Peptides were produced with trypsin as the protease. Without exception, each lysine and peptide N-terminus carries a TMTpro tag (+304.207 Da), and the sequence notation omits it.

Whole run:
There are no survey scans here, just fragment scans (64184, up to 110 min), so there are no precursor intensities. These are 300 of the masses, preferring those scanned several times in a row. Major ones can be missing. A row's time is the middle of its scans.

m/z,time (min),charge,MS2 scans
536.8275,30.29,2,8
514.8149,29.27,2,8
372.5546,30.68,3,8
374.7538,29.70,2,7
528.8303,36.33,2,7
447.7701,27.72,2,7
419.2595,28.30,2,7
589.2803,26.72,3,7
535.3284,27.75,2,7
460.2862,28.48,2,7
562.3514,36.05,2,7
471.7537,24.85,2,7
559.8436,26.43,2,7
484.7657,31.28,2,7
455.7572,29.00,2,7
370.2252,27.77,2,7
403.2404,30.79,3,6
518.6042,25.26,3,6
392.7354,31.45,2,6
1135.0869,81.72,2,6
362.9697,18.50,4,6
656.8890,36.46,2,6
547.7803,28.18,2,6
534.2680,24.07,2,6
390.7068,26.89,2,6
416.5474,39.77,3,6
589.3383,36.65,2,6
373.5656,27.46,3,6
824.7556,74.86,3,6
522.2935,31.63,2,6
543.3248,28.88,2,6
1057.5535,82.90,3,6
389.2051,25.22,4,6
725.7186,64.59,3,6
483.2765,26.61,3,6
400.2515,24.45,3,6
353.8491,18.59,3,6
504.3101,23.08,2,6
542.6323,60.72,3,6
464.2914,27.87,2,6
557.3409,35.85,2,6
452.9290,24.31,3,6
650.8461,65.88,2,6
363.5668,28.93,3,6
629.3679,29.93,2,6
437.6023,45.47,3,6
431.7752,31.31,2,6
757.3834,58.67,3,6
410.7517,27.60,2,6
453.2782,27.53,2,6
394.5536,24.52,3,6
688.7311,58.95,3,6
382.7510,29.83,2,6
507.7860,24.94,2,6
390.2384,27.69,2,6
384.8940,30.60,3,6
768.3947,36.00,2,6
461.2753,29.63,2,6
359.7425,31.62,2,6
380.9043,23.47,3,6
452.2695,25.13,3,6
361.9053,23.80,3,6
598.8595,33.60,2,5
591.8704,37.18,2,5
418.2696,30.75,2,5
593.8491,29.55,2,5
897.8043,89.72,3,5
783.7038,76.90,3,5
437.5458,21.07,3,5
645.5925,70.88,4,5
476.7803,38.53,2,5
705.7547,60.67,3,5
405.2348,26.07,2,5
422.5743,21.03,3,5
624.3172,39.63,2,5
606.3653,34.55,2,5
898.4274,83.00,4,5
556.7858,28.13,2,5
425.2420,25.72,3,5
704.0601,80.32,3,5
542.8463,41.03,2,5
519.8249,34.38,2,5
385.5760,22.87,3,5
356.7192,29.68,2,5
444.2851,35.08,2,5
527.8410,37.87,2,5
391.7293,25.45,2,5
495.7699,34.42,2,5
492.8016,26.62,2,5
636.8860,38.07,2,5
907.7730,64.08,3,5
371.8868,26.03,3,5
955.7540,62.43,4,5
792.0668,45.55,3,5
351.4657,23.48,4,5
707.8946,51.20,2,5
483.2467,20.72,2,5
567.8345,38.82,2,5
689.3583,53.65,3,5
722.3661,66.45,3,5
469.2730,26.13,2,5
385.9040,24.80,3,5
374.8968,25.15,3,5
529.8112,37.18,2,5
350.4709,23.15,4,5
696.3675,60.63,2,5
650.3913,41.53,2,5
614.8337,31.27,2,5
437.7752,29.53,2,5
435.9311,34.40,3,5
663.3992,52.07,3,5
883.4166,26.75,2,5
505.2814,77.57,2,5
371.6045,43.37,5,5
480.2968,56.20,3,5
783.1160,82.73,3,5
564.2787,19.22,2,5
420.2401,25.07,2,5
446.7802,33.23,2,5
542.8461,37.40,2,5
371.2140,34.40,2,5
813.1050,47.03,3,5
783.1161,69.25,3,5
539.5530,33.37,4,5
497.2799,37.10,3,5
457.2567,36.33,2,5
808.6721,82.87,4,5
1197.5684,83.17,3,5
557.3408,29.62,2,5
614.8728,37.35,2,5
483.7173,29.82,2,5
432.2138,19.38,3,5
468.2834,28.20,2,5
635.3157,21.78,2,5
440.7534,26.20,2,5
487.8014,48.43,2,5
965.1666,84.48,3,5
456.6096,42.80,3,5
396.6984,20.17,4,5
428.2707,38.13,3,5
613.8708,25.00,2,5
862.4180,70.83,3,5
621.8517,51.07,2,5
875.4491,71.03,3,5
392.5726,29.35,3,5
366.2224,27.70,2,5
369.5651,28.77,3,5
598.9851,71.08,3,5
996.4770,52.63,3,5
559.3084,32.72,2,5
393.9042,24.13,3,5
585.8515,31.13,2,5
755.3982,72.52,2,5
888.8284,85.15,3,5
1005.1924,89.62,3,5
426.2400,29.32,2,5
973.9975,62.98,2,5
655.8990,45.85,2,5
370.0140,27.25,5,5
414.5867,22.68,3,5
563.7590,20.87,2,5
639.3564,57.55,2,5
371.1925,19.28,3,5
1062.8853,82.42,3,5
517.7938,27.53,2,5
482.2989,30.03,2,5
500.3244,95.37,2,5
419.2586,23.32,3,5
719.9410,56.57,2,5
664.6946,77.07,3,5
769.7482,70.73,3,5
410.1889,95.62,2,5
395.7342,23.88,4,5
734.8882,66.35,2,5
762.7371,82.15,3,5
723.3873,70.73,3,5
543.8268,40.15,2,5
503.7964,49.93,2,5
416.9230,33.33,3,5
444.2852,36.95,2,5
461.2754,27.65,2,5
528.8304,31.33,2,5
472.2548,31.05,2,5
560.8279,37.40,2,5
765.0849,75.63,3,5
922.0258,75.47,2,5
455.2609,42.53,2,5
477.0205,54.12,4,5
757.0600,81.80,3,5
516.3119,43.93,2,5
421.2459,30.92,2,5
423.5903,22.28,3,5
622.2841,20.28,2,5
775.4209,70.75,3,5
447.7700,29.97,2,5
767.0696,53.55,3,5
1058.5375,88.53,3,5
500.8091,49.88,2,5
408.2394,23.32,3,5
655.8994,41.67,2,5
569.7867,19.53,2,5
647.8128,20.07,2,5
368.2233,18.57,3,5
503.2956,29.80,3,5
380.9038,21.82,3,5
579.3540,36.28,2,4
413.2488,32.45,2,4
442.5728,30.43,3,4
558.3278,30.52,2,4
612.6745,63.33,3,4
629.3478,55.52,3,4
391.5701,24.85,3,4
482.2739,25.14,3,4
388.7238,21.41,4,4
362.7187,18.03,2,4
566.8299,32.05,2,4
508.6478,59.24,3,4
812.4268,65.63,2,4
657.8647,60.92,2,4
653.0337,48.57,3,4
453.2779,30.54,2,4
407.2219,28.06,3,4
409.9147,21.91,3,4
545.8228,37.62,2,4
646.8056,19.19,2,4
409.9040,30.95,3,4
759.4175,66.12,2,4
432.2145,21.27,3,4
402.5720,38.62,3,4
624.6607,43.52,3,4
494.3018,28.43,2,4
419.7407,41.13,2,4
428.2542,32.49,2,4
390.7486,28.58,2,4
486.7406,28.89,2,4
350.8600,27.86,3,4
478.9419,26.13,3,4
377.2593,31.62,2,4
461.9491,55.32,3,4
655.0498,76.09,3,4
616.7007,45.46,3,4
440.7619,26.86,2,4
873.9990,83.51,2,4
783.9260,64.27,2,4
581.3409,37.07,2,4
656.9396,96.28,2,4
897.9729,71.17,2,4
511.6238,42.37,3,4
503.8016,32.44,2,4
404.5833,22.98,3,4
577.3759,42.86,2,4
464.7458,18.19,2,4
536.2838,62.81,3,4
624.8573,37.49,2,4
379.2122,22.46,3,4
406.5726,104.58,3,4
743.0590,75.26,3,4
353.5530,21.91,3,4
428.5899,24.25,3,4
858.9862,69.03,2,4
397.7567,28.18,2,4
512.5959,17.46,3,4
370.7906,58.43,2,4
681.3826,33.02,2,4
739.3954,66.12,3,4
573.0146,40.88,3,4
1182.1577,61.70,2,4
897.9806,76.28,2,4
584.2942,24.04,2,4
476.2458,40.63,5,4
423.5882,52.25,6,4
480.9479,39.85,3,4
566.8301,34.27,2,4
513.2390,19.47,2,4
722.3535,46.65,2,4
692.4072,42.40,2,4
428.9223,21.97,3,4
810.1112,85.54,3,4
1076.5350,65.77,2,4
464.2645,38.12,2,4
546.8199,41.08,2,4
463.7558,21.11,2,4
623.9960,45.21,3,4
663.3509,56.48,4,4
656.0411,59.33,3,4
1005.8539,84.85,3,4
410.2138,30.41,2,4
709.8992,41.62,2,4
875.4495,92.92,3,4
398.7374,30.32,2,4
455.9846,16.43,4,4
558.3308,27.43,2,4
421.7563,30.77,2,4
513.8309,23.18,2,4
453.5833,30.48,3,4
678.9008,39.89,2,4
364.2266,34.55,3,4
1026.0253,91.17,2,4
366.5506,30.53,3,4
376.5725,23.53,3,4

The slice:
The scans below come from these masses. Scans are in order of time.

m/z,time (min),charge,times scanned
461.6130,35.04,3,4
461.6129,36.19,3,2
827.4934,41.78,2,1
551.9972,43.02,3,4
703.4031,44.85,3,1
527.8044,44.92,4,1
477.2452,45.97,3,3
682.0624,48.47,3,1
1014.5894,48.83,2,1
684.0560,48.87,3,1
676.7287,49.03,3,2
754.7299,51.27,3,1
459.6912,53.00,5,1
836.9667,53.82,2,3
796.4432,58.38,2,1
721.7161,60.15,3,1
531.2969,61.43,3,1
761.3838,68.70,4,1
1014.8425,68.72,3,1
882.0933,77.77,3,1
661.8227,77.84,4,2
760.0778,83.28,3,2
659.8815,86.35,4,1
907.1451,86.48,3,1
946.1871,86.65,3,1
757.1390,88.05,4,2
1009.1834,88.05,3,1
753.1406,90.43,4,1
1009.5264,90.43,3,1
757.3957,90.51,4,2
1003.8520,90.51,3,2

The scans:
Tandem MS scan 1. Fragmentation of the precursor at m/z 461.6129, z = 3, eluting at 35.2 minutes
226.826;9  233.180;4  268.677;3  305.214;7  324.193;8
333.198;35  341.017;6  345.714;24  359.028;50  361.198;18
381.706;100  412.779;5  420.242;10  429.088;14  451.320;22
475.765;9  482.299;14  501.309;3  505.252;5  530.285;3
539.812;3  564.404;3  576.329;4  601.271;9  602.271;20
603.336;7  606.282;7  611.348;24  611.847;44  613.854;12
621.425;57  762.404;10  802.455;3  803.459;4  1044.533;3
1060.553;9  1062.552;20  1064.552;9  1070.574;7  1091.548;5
Ion assignments: none
Top hit: no peptide assigned

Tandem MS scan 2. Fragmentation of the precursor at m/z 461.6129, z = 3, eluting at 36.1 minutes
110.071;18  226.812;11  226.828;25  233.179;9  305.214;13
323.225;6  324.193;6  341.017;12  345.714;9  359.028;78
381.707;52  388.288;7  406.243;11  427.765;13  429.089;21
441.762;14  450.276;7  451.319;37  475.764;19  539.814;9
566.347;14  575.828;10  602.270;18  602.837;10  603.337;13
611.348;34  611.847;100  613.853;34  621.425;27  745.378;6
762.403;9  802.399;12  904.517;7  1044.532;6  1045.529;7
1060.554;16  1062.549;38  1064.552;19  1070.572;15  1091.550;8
Ion assignments: none
Top hit: unassigned

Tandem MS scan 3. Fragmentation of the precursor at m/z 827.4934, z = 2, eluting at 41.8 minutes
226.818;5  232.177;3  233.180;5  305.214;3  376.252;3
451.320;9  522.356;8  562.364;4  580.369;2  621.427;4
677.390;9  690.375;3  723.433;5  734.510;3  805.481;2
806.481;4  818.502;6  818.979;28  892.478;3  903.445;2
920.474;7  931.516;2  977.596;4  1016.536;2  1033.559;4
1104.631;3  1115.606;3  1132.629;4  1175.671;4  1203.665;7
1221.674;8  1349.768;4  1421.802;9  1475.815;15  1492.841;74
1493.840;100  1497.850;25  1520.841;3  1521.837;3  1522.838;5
Ion assignments: 451.320 (y1) | 522.356 (y2) | 621.427 (y3) | 734.510 (y4) | 977.596 (y6) | 562.364 (b2) | 677.390 (b3) | 920.474 (b5) | 1033.559 (b6) | 1132.629 (b7) | 1203.665 (b8) | 903.445 (b5-NH3) | 1016.536 (b6-NH3) | 1115.606 (b7-NH3) | 892.478 (a5) | 1104.631 (a7) | 1175.671 (a8) | 818.979 (prec-NH3++) | 305.214 (tag ion)
Top hit: TRDNEIVAK
Match probability: 99%
Alternative assignments: none

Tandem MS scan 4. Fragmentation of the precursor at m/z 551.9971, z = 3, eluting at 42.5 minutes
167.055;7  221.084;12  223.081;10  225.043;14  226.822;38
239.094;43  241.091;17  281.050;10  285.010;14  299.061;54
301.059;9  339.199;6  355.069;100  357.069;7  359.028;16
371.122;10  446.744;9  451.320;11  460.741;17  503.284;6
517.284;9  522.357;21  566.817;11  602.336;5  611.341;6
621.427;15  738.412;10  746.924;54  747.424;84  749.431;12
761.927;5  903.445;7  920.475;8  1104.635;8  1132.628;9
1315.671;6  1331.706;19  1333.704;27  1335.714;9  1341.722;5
Same neutral mass as scan 3, in a different charge state. Recurring here: scan 3's b5, b7, y1, y2 and y3.
Ion assignments: 451.320 (y1) | 522.357 (y2) | 621.427 (y3) | 339.199 (b3++) | 920.475 (b5) | 460.741 (b5++) | 517.284 (b6++) | 1132.628 (b7) | 566.817 (b7++) | 602.336 (b8++) | 903.445 (b5-NH3) | 1104.635 (a7)
Top hit: TRDNEIVAK
Match probability: 99%
Alternative assignments: none

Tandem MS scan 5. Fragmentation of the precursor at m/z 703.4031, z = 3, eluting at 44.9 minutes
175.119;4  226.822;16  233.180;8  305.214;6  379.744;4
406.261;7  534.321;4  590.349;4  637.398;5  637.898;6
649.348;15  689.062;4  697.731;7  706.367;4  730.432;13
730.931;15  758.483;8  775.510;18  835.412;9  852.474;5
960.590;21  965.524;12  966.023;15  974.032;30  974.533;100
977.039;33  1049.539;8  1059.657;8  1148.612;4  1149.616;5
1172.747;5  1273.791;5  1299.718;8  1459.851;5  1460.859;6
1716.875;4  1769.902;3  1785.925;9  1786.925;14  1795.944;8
Ion assignments: 175.119 (y1) | 775.510 (y4) | 960.590 (y6) | 1059.657 (y7) | 1172.747 (y8) | 1273.791 (y9) | 637.398 (y9++) | 1459.851 (y11) | 730.432 (y11++) | 406.261 (b1) | 534.321 (b2) | 649.348 (b3) | 706.367 (b4) | 835.412 (b5) | 1049.539 (b7) | 1148.612 (b8) | 758.483 (y4-NH3) | 379.744 (y4-NH3++) | 697.731 (prec-NH3+++) | 305.214 (tag ion) | 637.898 (y9++ isotope) | 730.931 (y11++ isotope) | 1149.616 (b8 isotope) | 1460.859 (y11 isotope)
Top hit: TQDGETLVGQPAKR
Match probability: 99%
Alternative assignments: none

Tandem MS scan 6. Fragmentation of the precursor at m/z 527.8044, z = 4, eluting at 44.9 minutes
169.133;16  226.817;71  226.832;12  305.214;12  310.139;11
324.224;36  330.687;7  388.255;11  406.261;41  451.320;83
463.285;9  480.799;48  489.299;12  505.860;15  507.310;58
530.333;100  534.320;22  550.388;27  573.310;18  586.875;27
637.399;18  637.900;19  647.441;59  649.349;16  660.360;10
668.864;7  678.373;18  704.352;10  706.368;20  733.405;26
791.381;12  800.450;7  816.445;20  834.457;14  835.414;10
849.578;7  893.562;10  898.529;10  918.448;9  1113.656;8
The same neutral mass as scan 5, at another charge and at about the same time. Recurring here: scan 5's b1, b2, b3, b4, b5 and y9++.
Ion assignments: 388.255 (y4++) | 480.799 (y6++) | 530.333 (y7++) | 586.875 (y8++) | 637.399 (y9++) | 406.261 (b1) | 534.320 (b2) | 649.349 (b3) | 706.368 (b4) | 835.414 (b5) | 918.448 (b6-H2O) | 678.373 (a4) | 305.214 (tag ion) | 637.900 (y9++ isotope)
Top hit: TQDGETLVGQPAKR
Match probability: 99%
Alternative assignments: none

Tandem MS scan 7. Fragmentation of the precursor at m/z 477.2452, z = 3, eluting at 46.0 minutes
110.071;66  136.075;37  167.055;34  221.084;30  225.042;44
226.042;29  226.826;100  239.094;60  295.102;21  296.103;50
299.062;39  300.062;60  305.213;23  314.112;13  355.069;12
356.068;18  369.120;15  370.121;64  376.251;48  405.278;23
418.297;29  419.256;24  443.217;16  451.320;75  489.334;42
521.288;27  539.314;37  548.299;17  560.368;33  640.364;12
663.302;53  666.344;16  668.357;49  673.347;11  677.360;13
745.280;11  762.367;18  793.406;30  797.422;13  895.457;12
Ion assignments: 443.217 (y3) | 663.302 (y5) | 762.367 (y6) | 376.251 (b1) | 539.314 (b2) | 668.357 (b3) | 640.364 (a3) | 110.071 (H immonium) | 136.075 (Y immonium) | 305.213 (tag ion)
Top hit: AYEVGYHMR
Match probability: 99%
Alternative assignments: none

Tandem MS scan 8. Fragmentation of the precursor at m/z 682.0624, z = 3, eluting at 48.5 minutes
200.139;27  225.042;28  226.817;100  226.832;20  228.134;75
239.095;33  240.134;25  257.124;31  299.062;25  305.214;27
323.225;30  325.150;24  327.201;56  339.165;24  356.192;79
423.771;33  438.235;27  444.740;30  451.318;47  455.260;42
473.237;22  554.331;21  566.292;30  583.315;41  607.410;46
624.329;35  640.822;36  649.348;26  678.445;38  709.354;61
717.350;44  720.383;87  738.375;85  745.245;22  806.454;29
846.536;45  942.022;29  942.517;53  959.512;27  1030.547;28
Ion assignments: none
Top hit: no confident match

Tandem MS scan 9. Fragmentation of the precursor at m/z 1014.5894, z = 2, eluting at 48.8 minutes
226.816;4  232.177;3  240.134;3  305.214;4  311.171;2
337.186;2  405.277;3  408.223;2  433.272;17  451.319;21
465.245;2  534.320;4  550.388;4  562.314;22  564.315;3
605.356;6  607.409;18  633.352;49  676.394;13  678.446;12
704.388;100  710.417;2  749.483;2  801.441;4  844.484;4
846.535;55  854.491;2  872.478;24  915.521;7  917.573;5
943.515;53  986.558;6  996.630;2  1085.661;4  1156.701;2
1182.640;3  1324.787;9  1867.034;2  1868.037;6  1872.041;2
Ion assignments: 451.319 (y1) | 550.388 (y2) | 607.409 (y3) | 678.446 (y4) | 749.483 (y5) | 846.535 (y6) | 917.573 (y7) | 1085.661 (y9) | 1156.701 (y10) | 1324.787 (y12) | 433.272 (b1) | 562.314 (b2) | 633.352 (b3) | 704.388 (b4) | 801.441 (b5) | 872.478 (b6) | 943.515 (b7) | 1182.640 (b10) | 405.277 (a1) | 534.320 (a2) | 605.356 (a3) | 676.394 (a4) | 844.484 (a6) | 915.521 (a7) | 240.134 (int AAP) | 311.171 (int AAPA) | 337.186 (int APAP) | 408.223 (int PAAAP) | 465.245 (int PAPAAG) | 305.214 (tag ion)
Top hit: QEAAPAAAPAPAAGVK
Match probability: 99%
Alternative assignments: none

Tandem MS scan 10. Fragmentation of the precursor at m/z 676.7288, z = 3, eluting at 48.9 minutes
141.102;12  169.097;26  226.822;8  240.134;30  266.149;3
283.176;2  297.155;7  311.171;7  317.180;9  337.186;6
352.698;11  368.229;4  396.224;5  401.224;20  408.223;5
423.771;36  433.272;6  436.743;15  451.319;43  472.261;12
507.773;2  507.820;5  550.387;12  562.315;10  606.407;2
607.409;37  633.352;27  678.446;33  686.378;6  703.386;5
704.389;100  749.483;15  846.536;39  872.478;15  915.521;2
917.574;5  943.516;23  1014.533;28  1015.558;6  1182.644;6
The same neutral mass as scan 9, at another charge and at about the same time. Shared peaks include that scan's b10, y1, y2, y3, y4, y5, y6 and y7.
Ion assignments: 451.319 (y1) | 550.387 (y2) | 607.409 (y3) | 678.446 (y4) | 749.483 (y5) | 846.536 (y6) | 423.771 (y6++) | 917.574 (y7) | 507.820 (y8++) | 433.272 (b1) | 562.315 (b2) | 633.352 (b3) | 704.389 (b4) | 872.478 (b6) | 943.516 (b7) | 1182.644 (b10) | 686.378 (b4-H2O) | 915.521 (a7) | 141.102 (int AP-CO) | 169.097 (int AP) | 240.134 (int AAP) | 266.149 (int PAP) | 297.155 (int PAAG) | 311.171 (int AAPA) | 337.186 (int APAP) | 396.224 (int PAAGV) | 408.223 (int PAAAP)
Top hit: QEAAPAAAPAPAAGVK
Match probability: 99%
Alternative assignments: none

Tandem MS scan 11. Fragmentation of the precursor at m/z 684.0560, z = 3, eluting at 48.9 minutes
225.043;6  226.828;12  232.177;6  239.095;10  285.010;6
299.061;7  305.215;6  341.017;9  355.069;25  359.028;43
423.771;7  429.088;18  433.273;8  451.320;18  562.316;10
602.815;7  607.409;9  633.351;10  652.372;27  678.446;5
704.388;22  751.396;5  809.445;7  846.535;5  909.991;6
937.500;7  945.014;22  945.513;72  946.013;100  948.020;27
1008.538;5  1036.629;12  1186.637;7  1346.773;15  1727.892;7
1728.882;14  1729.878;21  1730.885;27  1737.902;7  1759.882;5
Ion assignments: none
Top hit: unassigned

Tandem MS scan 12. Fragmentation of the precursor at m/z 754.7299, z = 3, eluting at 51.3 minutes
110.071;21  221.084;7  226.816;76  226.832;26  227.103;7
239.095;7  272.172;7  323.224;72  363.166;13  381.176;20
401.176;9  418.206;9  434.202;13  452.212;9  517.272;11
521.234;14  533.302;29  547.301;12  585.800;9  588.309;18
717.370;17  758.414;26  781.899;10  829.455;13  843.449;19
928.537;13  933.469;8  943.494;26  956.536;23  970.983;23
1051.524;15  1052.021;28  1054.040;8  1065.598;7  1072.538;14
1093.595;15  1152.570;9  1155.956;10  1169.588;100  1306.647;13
Ion assignments: 418.206 (y3) | 517.272 (y4) | 588.309 (y5) | 758.414 (y7) | 829.455 (y8) | 943.494 (y9) | 1072.538 (y10) | 1169.588 (y11) | 1306.647 (y12) | 843.449 (b6) | 956.536 (b7) | 1093.595 (b8) | 547.301 (b8++) | 717.370 (b11++) | 401.176 (y3-NH3) | 1152.570 (y11-NH3) | 928.537 (a7) | 1065.598 (a8) | 227.103 (int PE) | 110.071 (H immonium)
Top hit: Q(-nh3)PATASLHPENAGIAVNER
Match probability: 65%
Alternative assignments: none

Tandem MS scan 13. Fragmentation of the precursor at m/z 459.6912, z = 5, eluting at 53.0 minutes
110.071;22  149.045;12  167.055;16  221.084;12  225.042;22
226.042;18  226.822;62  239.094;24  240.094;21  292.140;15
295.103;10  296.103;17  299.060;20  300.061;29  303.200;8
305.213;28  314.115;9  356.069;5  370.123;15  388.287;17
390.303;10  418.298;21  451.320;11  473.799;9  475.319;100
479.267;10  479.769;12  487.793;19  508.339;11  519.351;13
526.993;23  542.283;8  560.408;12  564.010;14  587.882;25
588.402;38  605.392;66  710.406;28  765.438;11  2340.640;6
Ion assignments: 451.320 (y1) | 508.339 (y2) | 605.392 (y3) | 303.200 (y3++) | 519.351 (y4++) | 587.882 (y5++) | 526.993 (y9+++) | 418.298 (b1) | 475.319 (b2) | 588.402 (b3) | 390.303 (a1) | 560.408 (a3) | 292.140 (int PGH) | 542.283 (int PGHIH) | 110.071 (H immonium) | 305.213 (tag ion)
Top hit: IGIQPGHIHKPGK
Match probability: 99%
Alternative assignments: none

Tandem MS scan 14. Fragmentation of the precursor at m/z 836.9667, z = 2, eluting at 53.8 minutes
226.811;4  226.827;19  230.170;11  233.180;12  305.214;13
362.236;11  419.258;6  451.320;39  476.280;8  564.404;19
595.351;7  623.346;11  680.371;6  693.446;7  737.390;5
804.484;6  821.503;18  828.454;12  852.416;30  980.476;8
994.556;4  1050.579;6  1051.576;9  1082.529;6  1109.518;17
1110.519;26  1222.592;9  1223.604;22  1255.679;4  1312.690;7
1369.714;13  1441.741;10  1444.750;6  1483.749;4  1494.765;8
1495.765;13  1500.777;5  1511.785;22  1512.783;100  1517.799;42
Ion assignments: 451.320 (y1) | 564.404 (y2) | 693.446 (y3) | 821.503 (y4) | 1050.579 (y7) | 362.236 (b1) | 419.258 (b2) | 476.280 (b3) | 623.346 (b4) | 680.371 (b5) | 737.390 (b6) | 852.416 (b7) | 980.476 (b8) | 1109.518 (b9) | 1222.592 (b10) | 804.484 (y4-NH3) | 595.351 (a4) | 828.454 (prec-NH3++) | 305.214 (tag ion)
Top hit: GGGFGGDQELK
Match probability: 90%
Alternative assignments: none

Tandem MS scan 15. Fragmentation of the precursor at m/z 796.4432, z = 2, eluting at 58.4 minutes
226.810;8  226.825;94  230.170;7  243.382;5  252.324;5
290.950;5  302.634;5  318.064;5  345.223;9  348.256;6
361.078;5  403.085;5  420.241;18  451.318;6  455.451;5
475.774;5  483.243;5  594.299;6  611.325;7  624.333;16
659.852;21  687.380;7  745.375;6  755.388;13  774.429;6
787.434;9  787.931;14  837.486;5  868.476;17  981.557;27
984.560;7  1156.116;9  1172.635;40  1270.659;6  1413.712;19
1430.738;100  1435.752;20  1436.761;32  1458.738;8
Ion assignments: 345.223 (y3) | 611.325 (y5) | 837.486 (y7) | 984.560 (y8) | 1172.635 (y10) | 420.241 (b1) | 755.388 (b4) | 868.476 (b5) | 981.557 (b6) | 624.333 (b8++) | 659.852 (b9++) | 594.299 (y5-NH3) | 787.434 (prec-H2O++) | 787.931 (prec-NH3++)
Top hit: DSTFIIHEAVR
Match probability: 99%
Alternative assignments: none

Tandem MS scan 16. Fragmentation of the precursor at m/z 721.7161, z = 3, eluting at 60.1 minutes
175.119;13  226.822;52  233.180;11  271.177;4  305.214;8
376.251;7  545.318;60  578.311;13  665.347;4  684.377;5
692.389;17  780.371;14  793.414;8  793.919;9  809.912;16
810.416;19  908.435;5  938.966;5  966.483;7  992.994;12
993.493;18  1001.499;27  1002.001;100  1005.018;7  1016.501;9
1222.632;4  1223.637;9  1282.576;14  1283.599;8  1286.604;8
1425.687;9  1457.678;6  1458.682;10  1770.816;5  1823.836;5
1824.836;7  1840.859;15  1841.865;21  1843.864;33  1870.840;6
Ion assignments: 175.119 (y1) | 545.318 (y4) | 692.389 (y8++) | 793.414 (y10++) | 376.251 (b1) | 578.311 (b3) | 665.347 (b4) | 780.371 (b5) | 908.435 (b6) | 809.912 (b9++) | 271.177 (y2-NH3) | 305.214 (tag ion) | 793.919 (y10++ isotope) | 810.416 (b9++ isotope)
Top hit: ASDSDQYKDWALR
Match probability: 99%
Alternative assignments: none

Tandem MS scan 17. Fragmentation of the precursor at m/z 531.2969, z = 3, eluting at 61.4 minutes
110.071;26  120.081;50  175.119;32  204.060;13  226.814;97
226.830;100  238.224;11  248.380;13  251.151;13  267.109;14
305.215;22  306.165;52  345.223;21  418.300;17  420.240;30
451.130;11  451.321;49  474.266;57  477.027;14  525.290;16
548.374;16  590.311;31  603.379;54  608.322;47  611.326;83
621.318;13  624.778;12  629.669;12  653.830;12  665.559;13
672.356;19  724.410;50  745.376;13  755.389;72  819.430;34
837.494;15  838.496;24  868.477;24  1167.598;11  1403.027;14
The same neutral mass as scan 15, at another charge, but 3 min later. The peaks in common include that scan's b1, b4, b5, y3, y5 and y7.
Ion assignments: 175.119 (y1) | 345.223 (y3) | 474.266 (y4) | 611.326 (y5) | 306.165 (y5++) | 724.410 (y6) | 837.494 (y7) | 420.240 (b1) | 608.322 (b3) | 755.389 (b4) | 868.477 (b5) | 590.311 (b3-H2O) | 525.290 (prec-H2O+++) | 251.151 (int IH) | 267.109 (int HE) | 110.071 (H immonium) | 120.081 (F immonium) | 305.215 (tag ion)
Top hit: DSTFIIHEAVR
Match probability: 99%
Alternative assignments: none

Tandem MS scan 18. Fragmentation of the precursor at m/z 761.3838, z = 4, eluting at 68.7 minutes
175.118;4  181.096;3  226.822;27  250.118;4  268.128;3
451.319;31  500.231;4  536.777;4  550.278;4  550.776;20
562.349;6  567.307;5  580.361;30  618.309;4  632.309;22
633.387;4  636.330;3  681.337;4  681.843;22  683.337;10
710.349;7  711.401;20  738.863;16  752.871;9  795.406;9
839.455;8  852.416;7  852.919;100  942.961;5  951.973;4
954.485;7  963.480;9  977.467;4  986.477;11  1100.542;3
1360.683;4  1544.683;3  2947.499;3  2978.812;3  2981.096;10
Ion assignments: 451.319 (y1) | 580.361 (y2) | 711.401 (y3) | 839.455 (y5) | 954.485 (y6) | 636.330 (b3) | 963.480 (b7) | 1100.542 (b8) | 550.776 (b8++) | 632.309 (b9++) | 681.843 (b10++) | 710.349 (b11++) | 738.863 (b12++) | 795.406 (b13++) | 852.919 (b14++) | 951.973 (b16++) | 562.349 (y2-H2O) | 942.961 (b16-H2O++) | 986.477 (b17-H2O++) | 500.231 (int PTSVD)
Top hit: EAMQAGAHYVGGLDPTSVDGAMEK
Match probability: 99%
Alternative assignments: none

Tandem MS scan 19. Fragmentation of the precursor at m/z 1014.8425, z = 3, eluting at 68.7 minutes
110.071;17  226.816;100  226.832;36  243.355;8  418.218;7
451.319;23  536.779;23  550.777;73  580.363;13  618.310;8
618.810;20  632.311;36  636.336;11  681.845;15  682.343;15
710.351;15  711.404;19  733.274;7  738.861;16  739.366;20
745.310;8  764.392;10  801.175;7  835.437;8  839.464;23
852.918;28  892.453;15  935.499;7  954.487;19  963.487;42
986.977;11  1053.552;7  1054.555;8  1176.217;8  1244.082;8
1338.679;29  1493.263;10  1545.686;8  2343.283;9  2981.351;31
The same neutral mass as scan 18, in a different charge state and at about the same time. Shared peaks include that scan's b11++, b12++, b14++, y1, y2, y3, y5 and y6.
Ion assignments: 451.319 (y1) | 580.363 (y2) | 711.404 (y3) | 839.464 (y5) | 954.487 (y6) | 1053.552 (y7) | 1338.679 (y10) | 636.336 (b3) | 764.392 (b4) | 835.437 (b5) | 892.453 (b6) | 963.487 (b7) | 550.777 (b8++) | 632.311 (b9++) | 681.845 (b10++) | 710.351 (b11++) | 738.861 (b12++) | 852.918 (b14++) | 986.977 (b17-NH3++) | 935.499 (a7) | 110.071 (H immonium) | 682.343 (b10++ isotope) | 739.366 (b12++ isotope) | 1054.555 (y7 isotope)
Top hit: EAMQAGAHYVGGLDPTSVDGAMEK
Match probability: 99%
Alternative assignments: none

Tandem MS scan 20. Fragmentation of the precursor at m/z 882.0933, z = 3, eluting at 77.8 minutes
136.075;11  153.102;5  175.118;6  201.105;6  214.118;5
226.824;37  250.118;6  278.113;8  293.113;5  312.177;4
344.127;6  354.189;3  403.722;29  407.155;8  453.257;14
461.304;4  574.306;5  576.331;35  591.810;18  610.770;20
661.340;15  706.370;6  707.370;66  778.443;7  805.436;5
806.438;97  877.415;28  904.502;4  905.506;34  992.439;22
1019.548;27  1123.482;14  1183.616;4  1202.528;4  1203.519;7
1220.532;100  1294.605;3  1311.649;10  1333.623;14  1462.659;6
Ion assignments: 175.118 (y1) | 312.177 (y2) | 574.306 (y4) | 661.340 (y5) | 877.415 (y7) | 992.439 (y8) | 1123.482 (y9) | 1220.532 (y10) | 610.770 (y10++) | 1333.623 (y11) | 1462.659 (y12) | 461.304 (b2) | 576.331 (b3) | 707.370 (b4) | 806.438 (b5) | 905.506 (b6) | 1019.548 (b7) | 1311.649 (b9) | 1202.528 (y10-H2O) | 778.443 (a5) | 214.118 (int VN) | 250.118 (int NY-CO) | 278.113 (int NY) | 293.113 (int YE) | 344.127 (int PMD) | 407.155 (int NYE) | 136.075 (Y immonium)
Top hit: GVDMVVNYELPMDSESYVHR
Match probability: 99%
Alternative assignments: none

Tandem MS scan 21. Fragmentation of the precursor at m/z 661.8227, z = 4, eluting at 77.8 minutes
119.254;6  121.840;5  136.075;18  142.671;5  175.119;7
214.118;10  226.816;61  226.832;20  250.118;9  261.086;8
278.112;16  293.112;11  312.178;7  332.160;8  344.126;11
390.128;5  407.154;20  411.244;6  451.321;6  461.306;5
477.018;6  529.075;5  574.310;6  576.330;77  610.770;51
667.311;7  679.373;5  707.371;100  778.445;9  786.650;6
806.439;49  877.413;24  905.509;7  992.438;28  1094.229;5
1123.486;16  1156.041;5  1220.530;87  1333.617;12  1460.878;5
Same neutral mass as scan 20, at another charge and at about the same time. Recurring here: that scan's y2, y4, y7, y8, y9, y10, y10++ and y11.
Ion assignments: 175.119 (y1) | 312.178 (y2) | 411.244 (y3) | 574.310 (y4) | 877.413 (y7) | 992.438 (y8) | 1123.486 (y9) | 1220.530 (y10) | 610.770 (y10++) | 1333.617 (y11) | 667.311 (y11++) | 461.306 (b2) | 576.330 (b3) | 707.371 (b4) | 806.439 (b5) | 905.509 (b6) | 679.373 (a4) | 778.445 (a5) | 214.118 (int VN) | 250.118 (int NY-CO) | 278.112 (int NY) | 293.112 (int YE) | 344.126 (int PMD) | 407.154 (int NYE) | 136.075 (Y immonium)
Top hit: GVDMVVNYELPMDSESYVHR
Match probability: 99%
Alternative assignments: none

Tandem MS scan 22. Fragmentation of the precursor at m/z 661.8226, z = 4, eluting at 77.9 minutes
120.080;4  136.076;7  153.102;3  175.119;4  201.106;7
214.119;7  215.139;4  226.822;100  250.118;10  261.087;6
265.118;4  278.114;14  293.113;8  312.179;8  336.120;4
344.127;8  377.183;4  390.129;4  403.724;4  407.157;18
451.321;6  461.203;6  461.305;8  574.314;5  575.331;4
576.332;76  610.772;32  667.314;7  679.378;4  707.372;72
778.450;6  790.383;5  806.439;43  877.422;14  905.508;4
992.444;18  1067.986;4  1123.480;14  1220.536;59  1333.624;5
Same precursor as scan 21 and at about the same time. Shared peaks include scan 21's y4, y7, y8, y9, y10, y10++, y11 and y11++.
Ion assignments: 175.119 (y1) | 312.179 (y2) | 574.314 (y4) | 790.383 (y6) | 877.422 (y7) | 992.444 (y8) | 1123.480 (y9) | 1220.536 (y10) | 610.772 (y10++) | 1333.624 (y11) | 667.314 (y11++) | 461.305 (b2) | 576.332 (b3) | 707.372 (b4) | 806.439 (b5) | 905.508 (b6) | 679.378 (a4) | 778.450 (a5) | 214.119 (int VN) | 250.118 (int NY-CO) | 265.118 (int YE-CO) | 278.114 (int NY) | 293.113 (int YE) | 344.127 (int PMD) | 377.183 (int VNY) | 407.157 (int NYE) | 136.076 (Y immonium)
Top hit: GVDMVVNYELPMDSESYVHR
Match probability: 99%
Alternative assignments: none

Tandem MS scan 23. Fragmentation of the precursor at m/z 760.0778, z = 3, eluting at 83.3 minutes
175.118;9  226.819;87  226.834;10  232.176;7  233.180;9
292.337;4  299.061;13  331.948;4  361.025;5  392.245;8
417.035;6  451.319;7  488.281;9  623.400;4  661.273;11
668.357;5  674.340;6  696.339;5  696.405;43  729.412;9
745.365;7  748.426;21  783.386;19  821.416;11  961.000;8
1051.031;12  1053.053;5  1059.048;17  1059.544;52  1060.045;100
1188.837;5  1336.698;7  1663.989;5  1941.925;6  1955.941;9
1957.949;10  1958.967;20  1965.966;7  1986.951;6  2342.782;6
Ion assignments: 175.118 (y1) | 488.281 (y4) | 674.340 (y6) | 821.416 (y7) | 748.426 (y10++) | 392.245 (b1) | 668.357 (b3) | 783.386 (b4) | 729.412 (b7++)
Top hit: SFEDIKEFGEEIAR
Match probability: 99%
Alternative assignments: none

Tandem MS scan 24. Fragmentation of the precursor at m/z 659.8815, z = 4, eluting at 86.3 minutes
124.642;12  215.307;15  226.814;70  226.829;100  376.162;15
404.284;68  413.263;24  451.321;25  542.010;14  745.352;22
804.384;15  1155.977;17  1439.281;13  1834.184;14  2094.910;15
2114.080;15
Ion assignments: none
Top hit: unidentified

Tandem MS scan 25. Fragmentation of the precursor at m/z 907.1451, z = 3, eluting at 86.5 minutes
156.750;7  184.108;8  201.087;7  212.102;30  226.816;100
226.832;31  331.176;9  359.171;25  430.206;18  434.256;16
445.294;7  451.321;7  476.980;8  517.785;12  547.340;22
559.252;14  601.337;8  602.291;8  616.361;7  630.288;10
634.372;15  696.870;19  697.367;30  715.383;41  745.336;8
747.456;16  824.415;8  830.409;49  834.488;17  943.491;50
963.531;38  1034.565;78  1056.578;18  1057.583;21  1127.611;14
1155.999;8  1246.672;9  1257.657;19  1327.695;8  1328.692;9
Ion assignments: 601.337 (y5) | 715.383 (y6) | 830.409 (y7) | 943.491 (y8) | 1056.578 (y9) | 1127.611 (y10) | 1327.695 (y12) | 434.256 (b1) | 547.340 (b2) | 634.372 (b3) | 747.456 (b4) | 834.488 (b5) | 963.531 (b6) | 1034.565 (b7) | 616.361 (b3-H2O) | 184.108 (int PN-CO) | 201.087 (int EA) | 212.102 (int PN) | 359.171 (int PNF) | 430.206 (int APNF) | 559.252 (int PNFAE) | 630.288 (int PNFAEA) | 1057.583 (y9 isotope) | 1328.692 (y12 isotope)
Top hit: EISLSEAPNFAEAIIN(deam)NQIQGR
Match probability: 98%
Alternative assignments: none

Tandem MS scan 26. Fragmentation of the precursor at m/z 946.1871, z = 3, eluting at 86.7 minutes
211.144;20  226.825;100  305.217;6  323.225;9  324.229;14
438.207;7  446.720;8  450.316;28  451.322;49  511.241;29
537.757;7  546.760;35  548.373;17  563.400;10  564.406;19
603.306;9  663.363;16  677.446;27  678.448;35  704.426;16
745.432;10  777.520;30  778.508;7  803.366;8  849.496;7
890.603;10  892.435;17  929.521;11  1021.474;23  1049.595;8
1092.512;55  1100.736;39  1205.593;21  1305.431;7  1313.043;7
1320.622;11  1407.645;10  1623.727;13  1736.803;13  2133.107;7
Ion assignments: 451.322 (y1) | 564.406 (y2) | 678.448 (y3) | 777.520 (y4) | 890.603 (y5) | 1100.736 (y7) | 663.363 (b3) | 892.435 (b5) | 1021.474 (b6) | 1092.512 (b7) | 1205.593 (b8) | 1320.622 (b9) | 1407.645 (b10) | 1623.727 (b12) | 1736.803 (b13) | 211.144 (int LP) | 324.229 (int LPL) | 305.217 (tag ion)
Top hit: TEQNDEAIDSSELPLIVNLK
Match probability: 99%
Alternative assignments: none

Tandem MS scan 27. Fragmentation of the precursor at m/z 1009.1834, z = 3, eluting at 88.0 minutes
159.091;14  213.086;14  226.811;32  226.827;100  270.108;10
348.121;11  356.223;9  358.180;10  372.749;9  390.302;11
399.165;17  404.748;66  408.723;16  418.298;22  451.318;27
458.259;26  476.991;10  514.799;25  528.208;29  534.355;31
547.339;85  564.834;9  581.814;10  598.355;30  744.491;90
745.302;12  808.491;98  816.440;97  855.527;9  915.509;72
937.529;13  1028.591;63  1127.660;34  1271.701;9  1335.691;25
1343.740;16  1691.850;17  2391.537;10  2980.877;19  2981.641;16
Ion assignments: 451.318 (y1) | 598.355 (y2) | 356.223 (y3++) | 808.491 (y4) | 404.748 (y4++) | 937.529 (y5) | 1335.691 (y8) | 418.298 (b1) | 547.339 (b2) | 816.440 (b5) | 915.509 (b6) | 1028.591 (b7) | 1127.660 (b8) | 1343.740 (b10) | 534.355 (y2-CH4SO) | 744.491 (y4-CH4SO) | 372.749 (y4-CH4SO++) | 1271.701 (y8-CH4SO) | 390.302 (a1) | 213.086 (int DP) | 270.108 (int PGD) | 348.121 (int TDM) | 358.180 (int PIM(ox)) | 399.165 (int PDW) | 528.208 (int PDWE) | 159.091 (W immonium)
Top hit: IEPGDVLVTDMTDPDWEPIM(ox)K
Match probability: 99%
Alternative assignments: none

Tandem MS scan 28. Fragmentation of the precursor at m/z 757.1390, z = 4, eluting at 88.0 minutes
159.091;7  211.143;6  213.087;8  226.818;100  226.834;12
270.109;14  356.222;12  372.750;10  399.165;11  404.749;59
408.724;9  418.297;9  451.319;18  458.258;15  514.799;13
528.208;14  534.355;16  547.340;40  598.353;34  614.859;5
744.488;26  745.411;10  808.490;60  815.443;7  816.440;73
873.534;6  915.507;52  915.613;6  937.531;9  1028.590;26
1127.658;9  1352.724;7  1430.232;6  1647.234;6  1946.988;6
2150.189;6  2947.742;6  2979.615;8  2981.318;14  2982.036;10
The same neutral mass as scan 27, in a different charge state and at about the same time. Recurring here: scan 27's b7, b8, y1, y2, y3++, y4, y4++ and y5.
Ion assignments: 451.319 (y1) | 598.353 (y2) | 356.222 (y3++) | 808.490 (y4) | 404.749 (y4++) | 937.531 (y5) | 418.297 (b1) | 547.340 (b2) | 816.440 (b5) | 915.507 (b6) | 1028.590 (b7) | 1127.658 (b8) | 534.355 (y2-CH4SO) | 744.488 (y4-CH4SO) | 372.750 (y4-CH4SO++) | 873.534 (y5-CH4SO) | 211.143 (int PI) | 213.087 (int DP) | 270.109 (int PGD) | 399.165 (int PDW) | 528.208 (int PDWE) | 159.091 (W immonium)
Top hit: IEPGDVLVTDMTDPDWEPIM(ox)K
Match probability: 99%
Alternative assignments: none

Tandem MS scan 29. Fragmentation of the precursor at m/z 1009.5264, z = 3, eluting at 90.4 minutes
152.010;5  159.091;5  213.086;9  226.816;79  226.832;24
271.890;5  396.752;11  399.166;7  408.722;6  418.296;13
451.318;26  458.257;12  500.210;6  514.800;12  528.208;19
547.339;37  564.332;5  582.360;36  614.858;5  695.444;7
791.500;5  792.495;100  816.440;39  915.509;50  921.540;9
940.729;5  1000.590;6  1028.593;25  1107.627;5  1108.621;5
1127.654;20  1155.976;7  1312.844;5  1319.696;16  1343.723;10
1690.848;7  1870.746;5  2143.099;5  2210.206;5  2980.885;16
Ion assignments: 451.318 (y1) | 582.360 (y2) | 695.444 (y3) | 792.495 (y4) | 396.752 (y4++) | 921.540 (y5) | 1107.627 (y6) | 1319.696 (y8) | 418.296 (b1) | 547.339 (b2) | 816.440 (b5) | 915.509 (b6) | 1028.593 (b7) | 1127.654 (b8) | 1343.723 (b10) | 1000.590 (a7) | 213.086 (int DP) | 399.166 (int PDW) | 528.208 (int PDWE) | 159.091 (W immonium) | 1108.621 (y6 isotope)
Top hit: IEPGDVLVTDM(ox)TDPDWEPIMK with an M+1 precursor
Match probability: 90%
Alternative assignments: none

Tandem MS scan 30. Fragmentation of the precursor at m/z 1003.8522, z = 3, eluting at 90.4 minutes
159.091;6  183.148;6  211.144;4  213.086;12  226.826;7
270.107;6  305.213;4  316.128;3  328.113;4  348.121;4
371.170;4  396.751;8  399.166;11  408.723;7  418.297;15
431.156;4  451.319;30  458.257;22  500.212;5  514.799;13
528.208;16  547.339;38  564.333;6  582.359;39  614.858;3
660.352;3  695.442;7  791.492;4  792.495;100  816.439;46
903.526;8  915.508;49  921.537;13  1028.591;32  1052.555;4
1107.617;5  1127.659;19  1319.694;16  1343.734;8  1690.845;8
Against scan 28, the neutral mass is about 15.99 Da lighter. The peaks in common include scan 28's b1, b2, b5, b6, b7, b8 and y1. Moved by the same mass, divided by the ion's charge: scan 28's y2 to 582.359, y4 to 792.495, y4++ to 396.751, y5 to 921.537.
Ion assignments: 451.319 (y1) | 582.359 (y2) | 695.442 (y3) | 792.495 (y4) | 396.751 (y4++) | 921.537 (y5) | 1107.617 (y6) | 1319.694 (y8) | 660.352 (y8++) | 418.297 (b1) | 547.339 (b2) | 816.439 (b5) | 915.508 (b6) | 1028.591 (b7) | 1127.659 (b8) | 1343.734 (b10) | 1690.845 (b13) | 903.526 (y5-H2O) | 183.148 (int PI-CO) | 211.144 (int PI) | 213.086 (int DP) | 270.107 (int PGD) | 316.128 (int WE) | 328.113 (int DPD) | 348.121 (int TDM) | 399.166 (int PDW) | 431.156 (int DWE) | 528.208 (int PDWE) | 159.091 (W immonium) | 305.213 (tag ion)
Top hit: IEPGDVLVTDMTDPDWEPIMK
Match probability: 99%
Alternative assignments: none

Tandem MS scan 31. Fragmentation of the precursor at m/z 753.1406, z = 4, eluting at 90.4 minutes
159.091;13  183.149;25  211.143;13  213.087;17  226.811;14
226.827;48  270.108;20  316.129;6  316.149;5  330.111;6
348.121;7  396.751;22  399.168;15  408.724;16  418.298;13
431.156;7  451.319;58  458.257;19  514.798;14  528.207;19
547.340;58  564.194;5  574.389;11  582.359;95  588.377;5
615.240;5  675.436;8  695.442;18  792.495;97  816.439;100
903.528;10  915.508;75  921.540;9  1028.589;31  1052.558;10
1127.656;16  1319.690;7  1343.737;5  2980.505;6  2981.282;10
The same neutral mass as scan 30, at another charge and at about the same time. Recurring here: scan 30's b10, y1, y2, y3, y4, y4++, y5 and y8.
Ion assignments: 451.319 (y1) | 582.359 (y2) | 695.442 (y3) | 792.495 (y4) | 396.751 (y4++) | 921.540 (y5) | 1319.690 (y8) | 418.298 (b1) | 547.340 (b2) | 816.439 (b5) | 915.508 (b6) | 1028.589 (b7) | 1127.656 (b8) | 1343.737 (b10) | 903.528 (y5-H2O) | 183.149 (int PI-CO) | 211.143 (int PI) | 213.087 (int DP) | 270.108 (int PGD) | 316.129 (int WE) | 316.149 (int VTD) | 330.111 (int TDM-H2O) | 348.121 (int TDM) | 399.168 (int PDW) | 431.156 (int DWE) | 528.207 (int PDWE) | 159.091 (W immonium)
Top hit: IEPGDVLVTDMTDPDWEPIMK
Match probability: 99%
Alternative assignments: none

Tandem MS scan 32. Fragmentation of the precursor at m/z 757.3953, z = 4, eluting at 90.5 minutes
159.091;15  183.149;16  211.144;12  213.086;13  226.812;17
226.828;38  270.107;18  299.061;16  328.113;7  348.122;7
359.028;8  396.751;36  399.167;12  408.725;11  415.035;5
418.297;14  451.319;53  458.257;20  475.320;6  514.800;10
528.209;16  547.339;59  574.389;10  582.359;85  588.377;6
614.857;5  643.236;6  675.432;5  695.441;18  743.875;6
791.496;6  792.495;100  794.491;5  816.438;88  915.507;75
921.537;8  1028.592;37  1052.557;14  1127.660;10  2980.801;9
Ion assignments: 451.319 (y1) | 582.359 (y2) | 695.441 (y3) | 792.495 (y4) | 396.751 (y4++) | 921.537 (y5) | 418.297 (b1) | 547.339 (b2) | 816.438 (b5) | 915.507 (b6) | 1028.592 (b7) | 1127.660 (b8) | 183.149 (int PI-CO) | 211.144 (int PI) | 213.086 (int DP) | 270.107 (int PGD) | 328.113 (int DPD) | 399.167 (int PDW) | 528.209 (int PDWE) | 159.091 (W immonium)
Top hit: IEPGDVLVTDM(ox)TDPDWEPIMK with an M+1 precursor
Match probability: 50%
Alternative assignments: IEPGDVLVTDMTDPDW(ox)EPIMK with an M+1 precursor (prob. 30%)
Localization is not certain.

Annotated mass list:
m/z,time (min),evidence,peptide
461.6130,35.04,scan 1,unassigned
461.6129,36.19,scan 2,unassigned
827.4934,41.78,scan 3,TRDNEIVAK
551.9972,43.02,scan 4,TRDNEIVAK
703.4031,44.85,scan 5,TQDGETLVGQPAKR
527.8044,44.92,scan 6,TQDGETLVGQPAKR
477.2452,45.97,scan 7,AYEVGYHMR
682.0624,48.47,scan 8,unassigned
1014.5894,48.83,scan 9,QEAAPAAAPAPAAGVK
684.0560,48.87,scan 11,unassigned
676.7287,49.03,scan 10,QEAAPAAAPAPAAGVK
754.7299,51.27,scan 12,Q(-nh3)PATASLHPENAGIAVNER (uncertain)
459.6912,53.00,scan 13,IGIQPGHIHKPGK
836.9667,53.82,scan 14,GGGFGGDQELK
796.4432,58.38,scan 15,DSTFIIHEAVR
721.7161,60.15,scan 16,ASDSDQYKDWALR
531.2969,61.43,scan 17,DSTFIIHEAVR
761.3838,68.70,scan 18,EAMQAGAHYVGGLDPTSVDGAMEK
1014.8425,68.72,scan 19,EAMQAGAHYVGGLDPTSVDGAMEK
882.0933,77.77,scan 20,GVDMVVNYELPMDSESYVHR
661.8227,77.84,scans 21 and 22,GVDMVVNYELPMDSESYVHR
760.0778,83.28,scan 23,SFEDIKEFGEEIAR
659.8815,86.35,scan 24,unassigned
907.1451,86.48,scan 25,EISLSEAPNFAEAIIN(deam)NQIQGR
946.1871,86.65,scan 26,TEQNDEAIDSSELPLIVNLK
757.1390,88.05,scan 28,IEPGDVLVTDMTDPDWEPIM(ox)K
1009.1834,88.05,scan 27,IEPGDVLVTDMTDPDWEPIM(ox)K
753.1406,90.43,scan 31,IEPGDVLVTDMTDPDWEPIMK
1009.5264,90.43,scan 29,IEPGDVLVTDM(ox)TDPDWEPIMK with an M+1 precursor
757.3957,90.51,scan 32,IEPGDVLVTDM(ox)TDPDWEPIMK with an M+1 precursor (site uncertain)
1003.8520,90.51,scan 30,IEPGDVLVTDMTDPDWEPIMK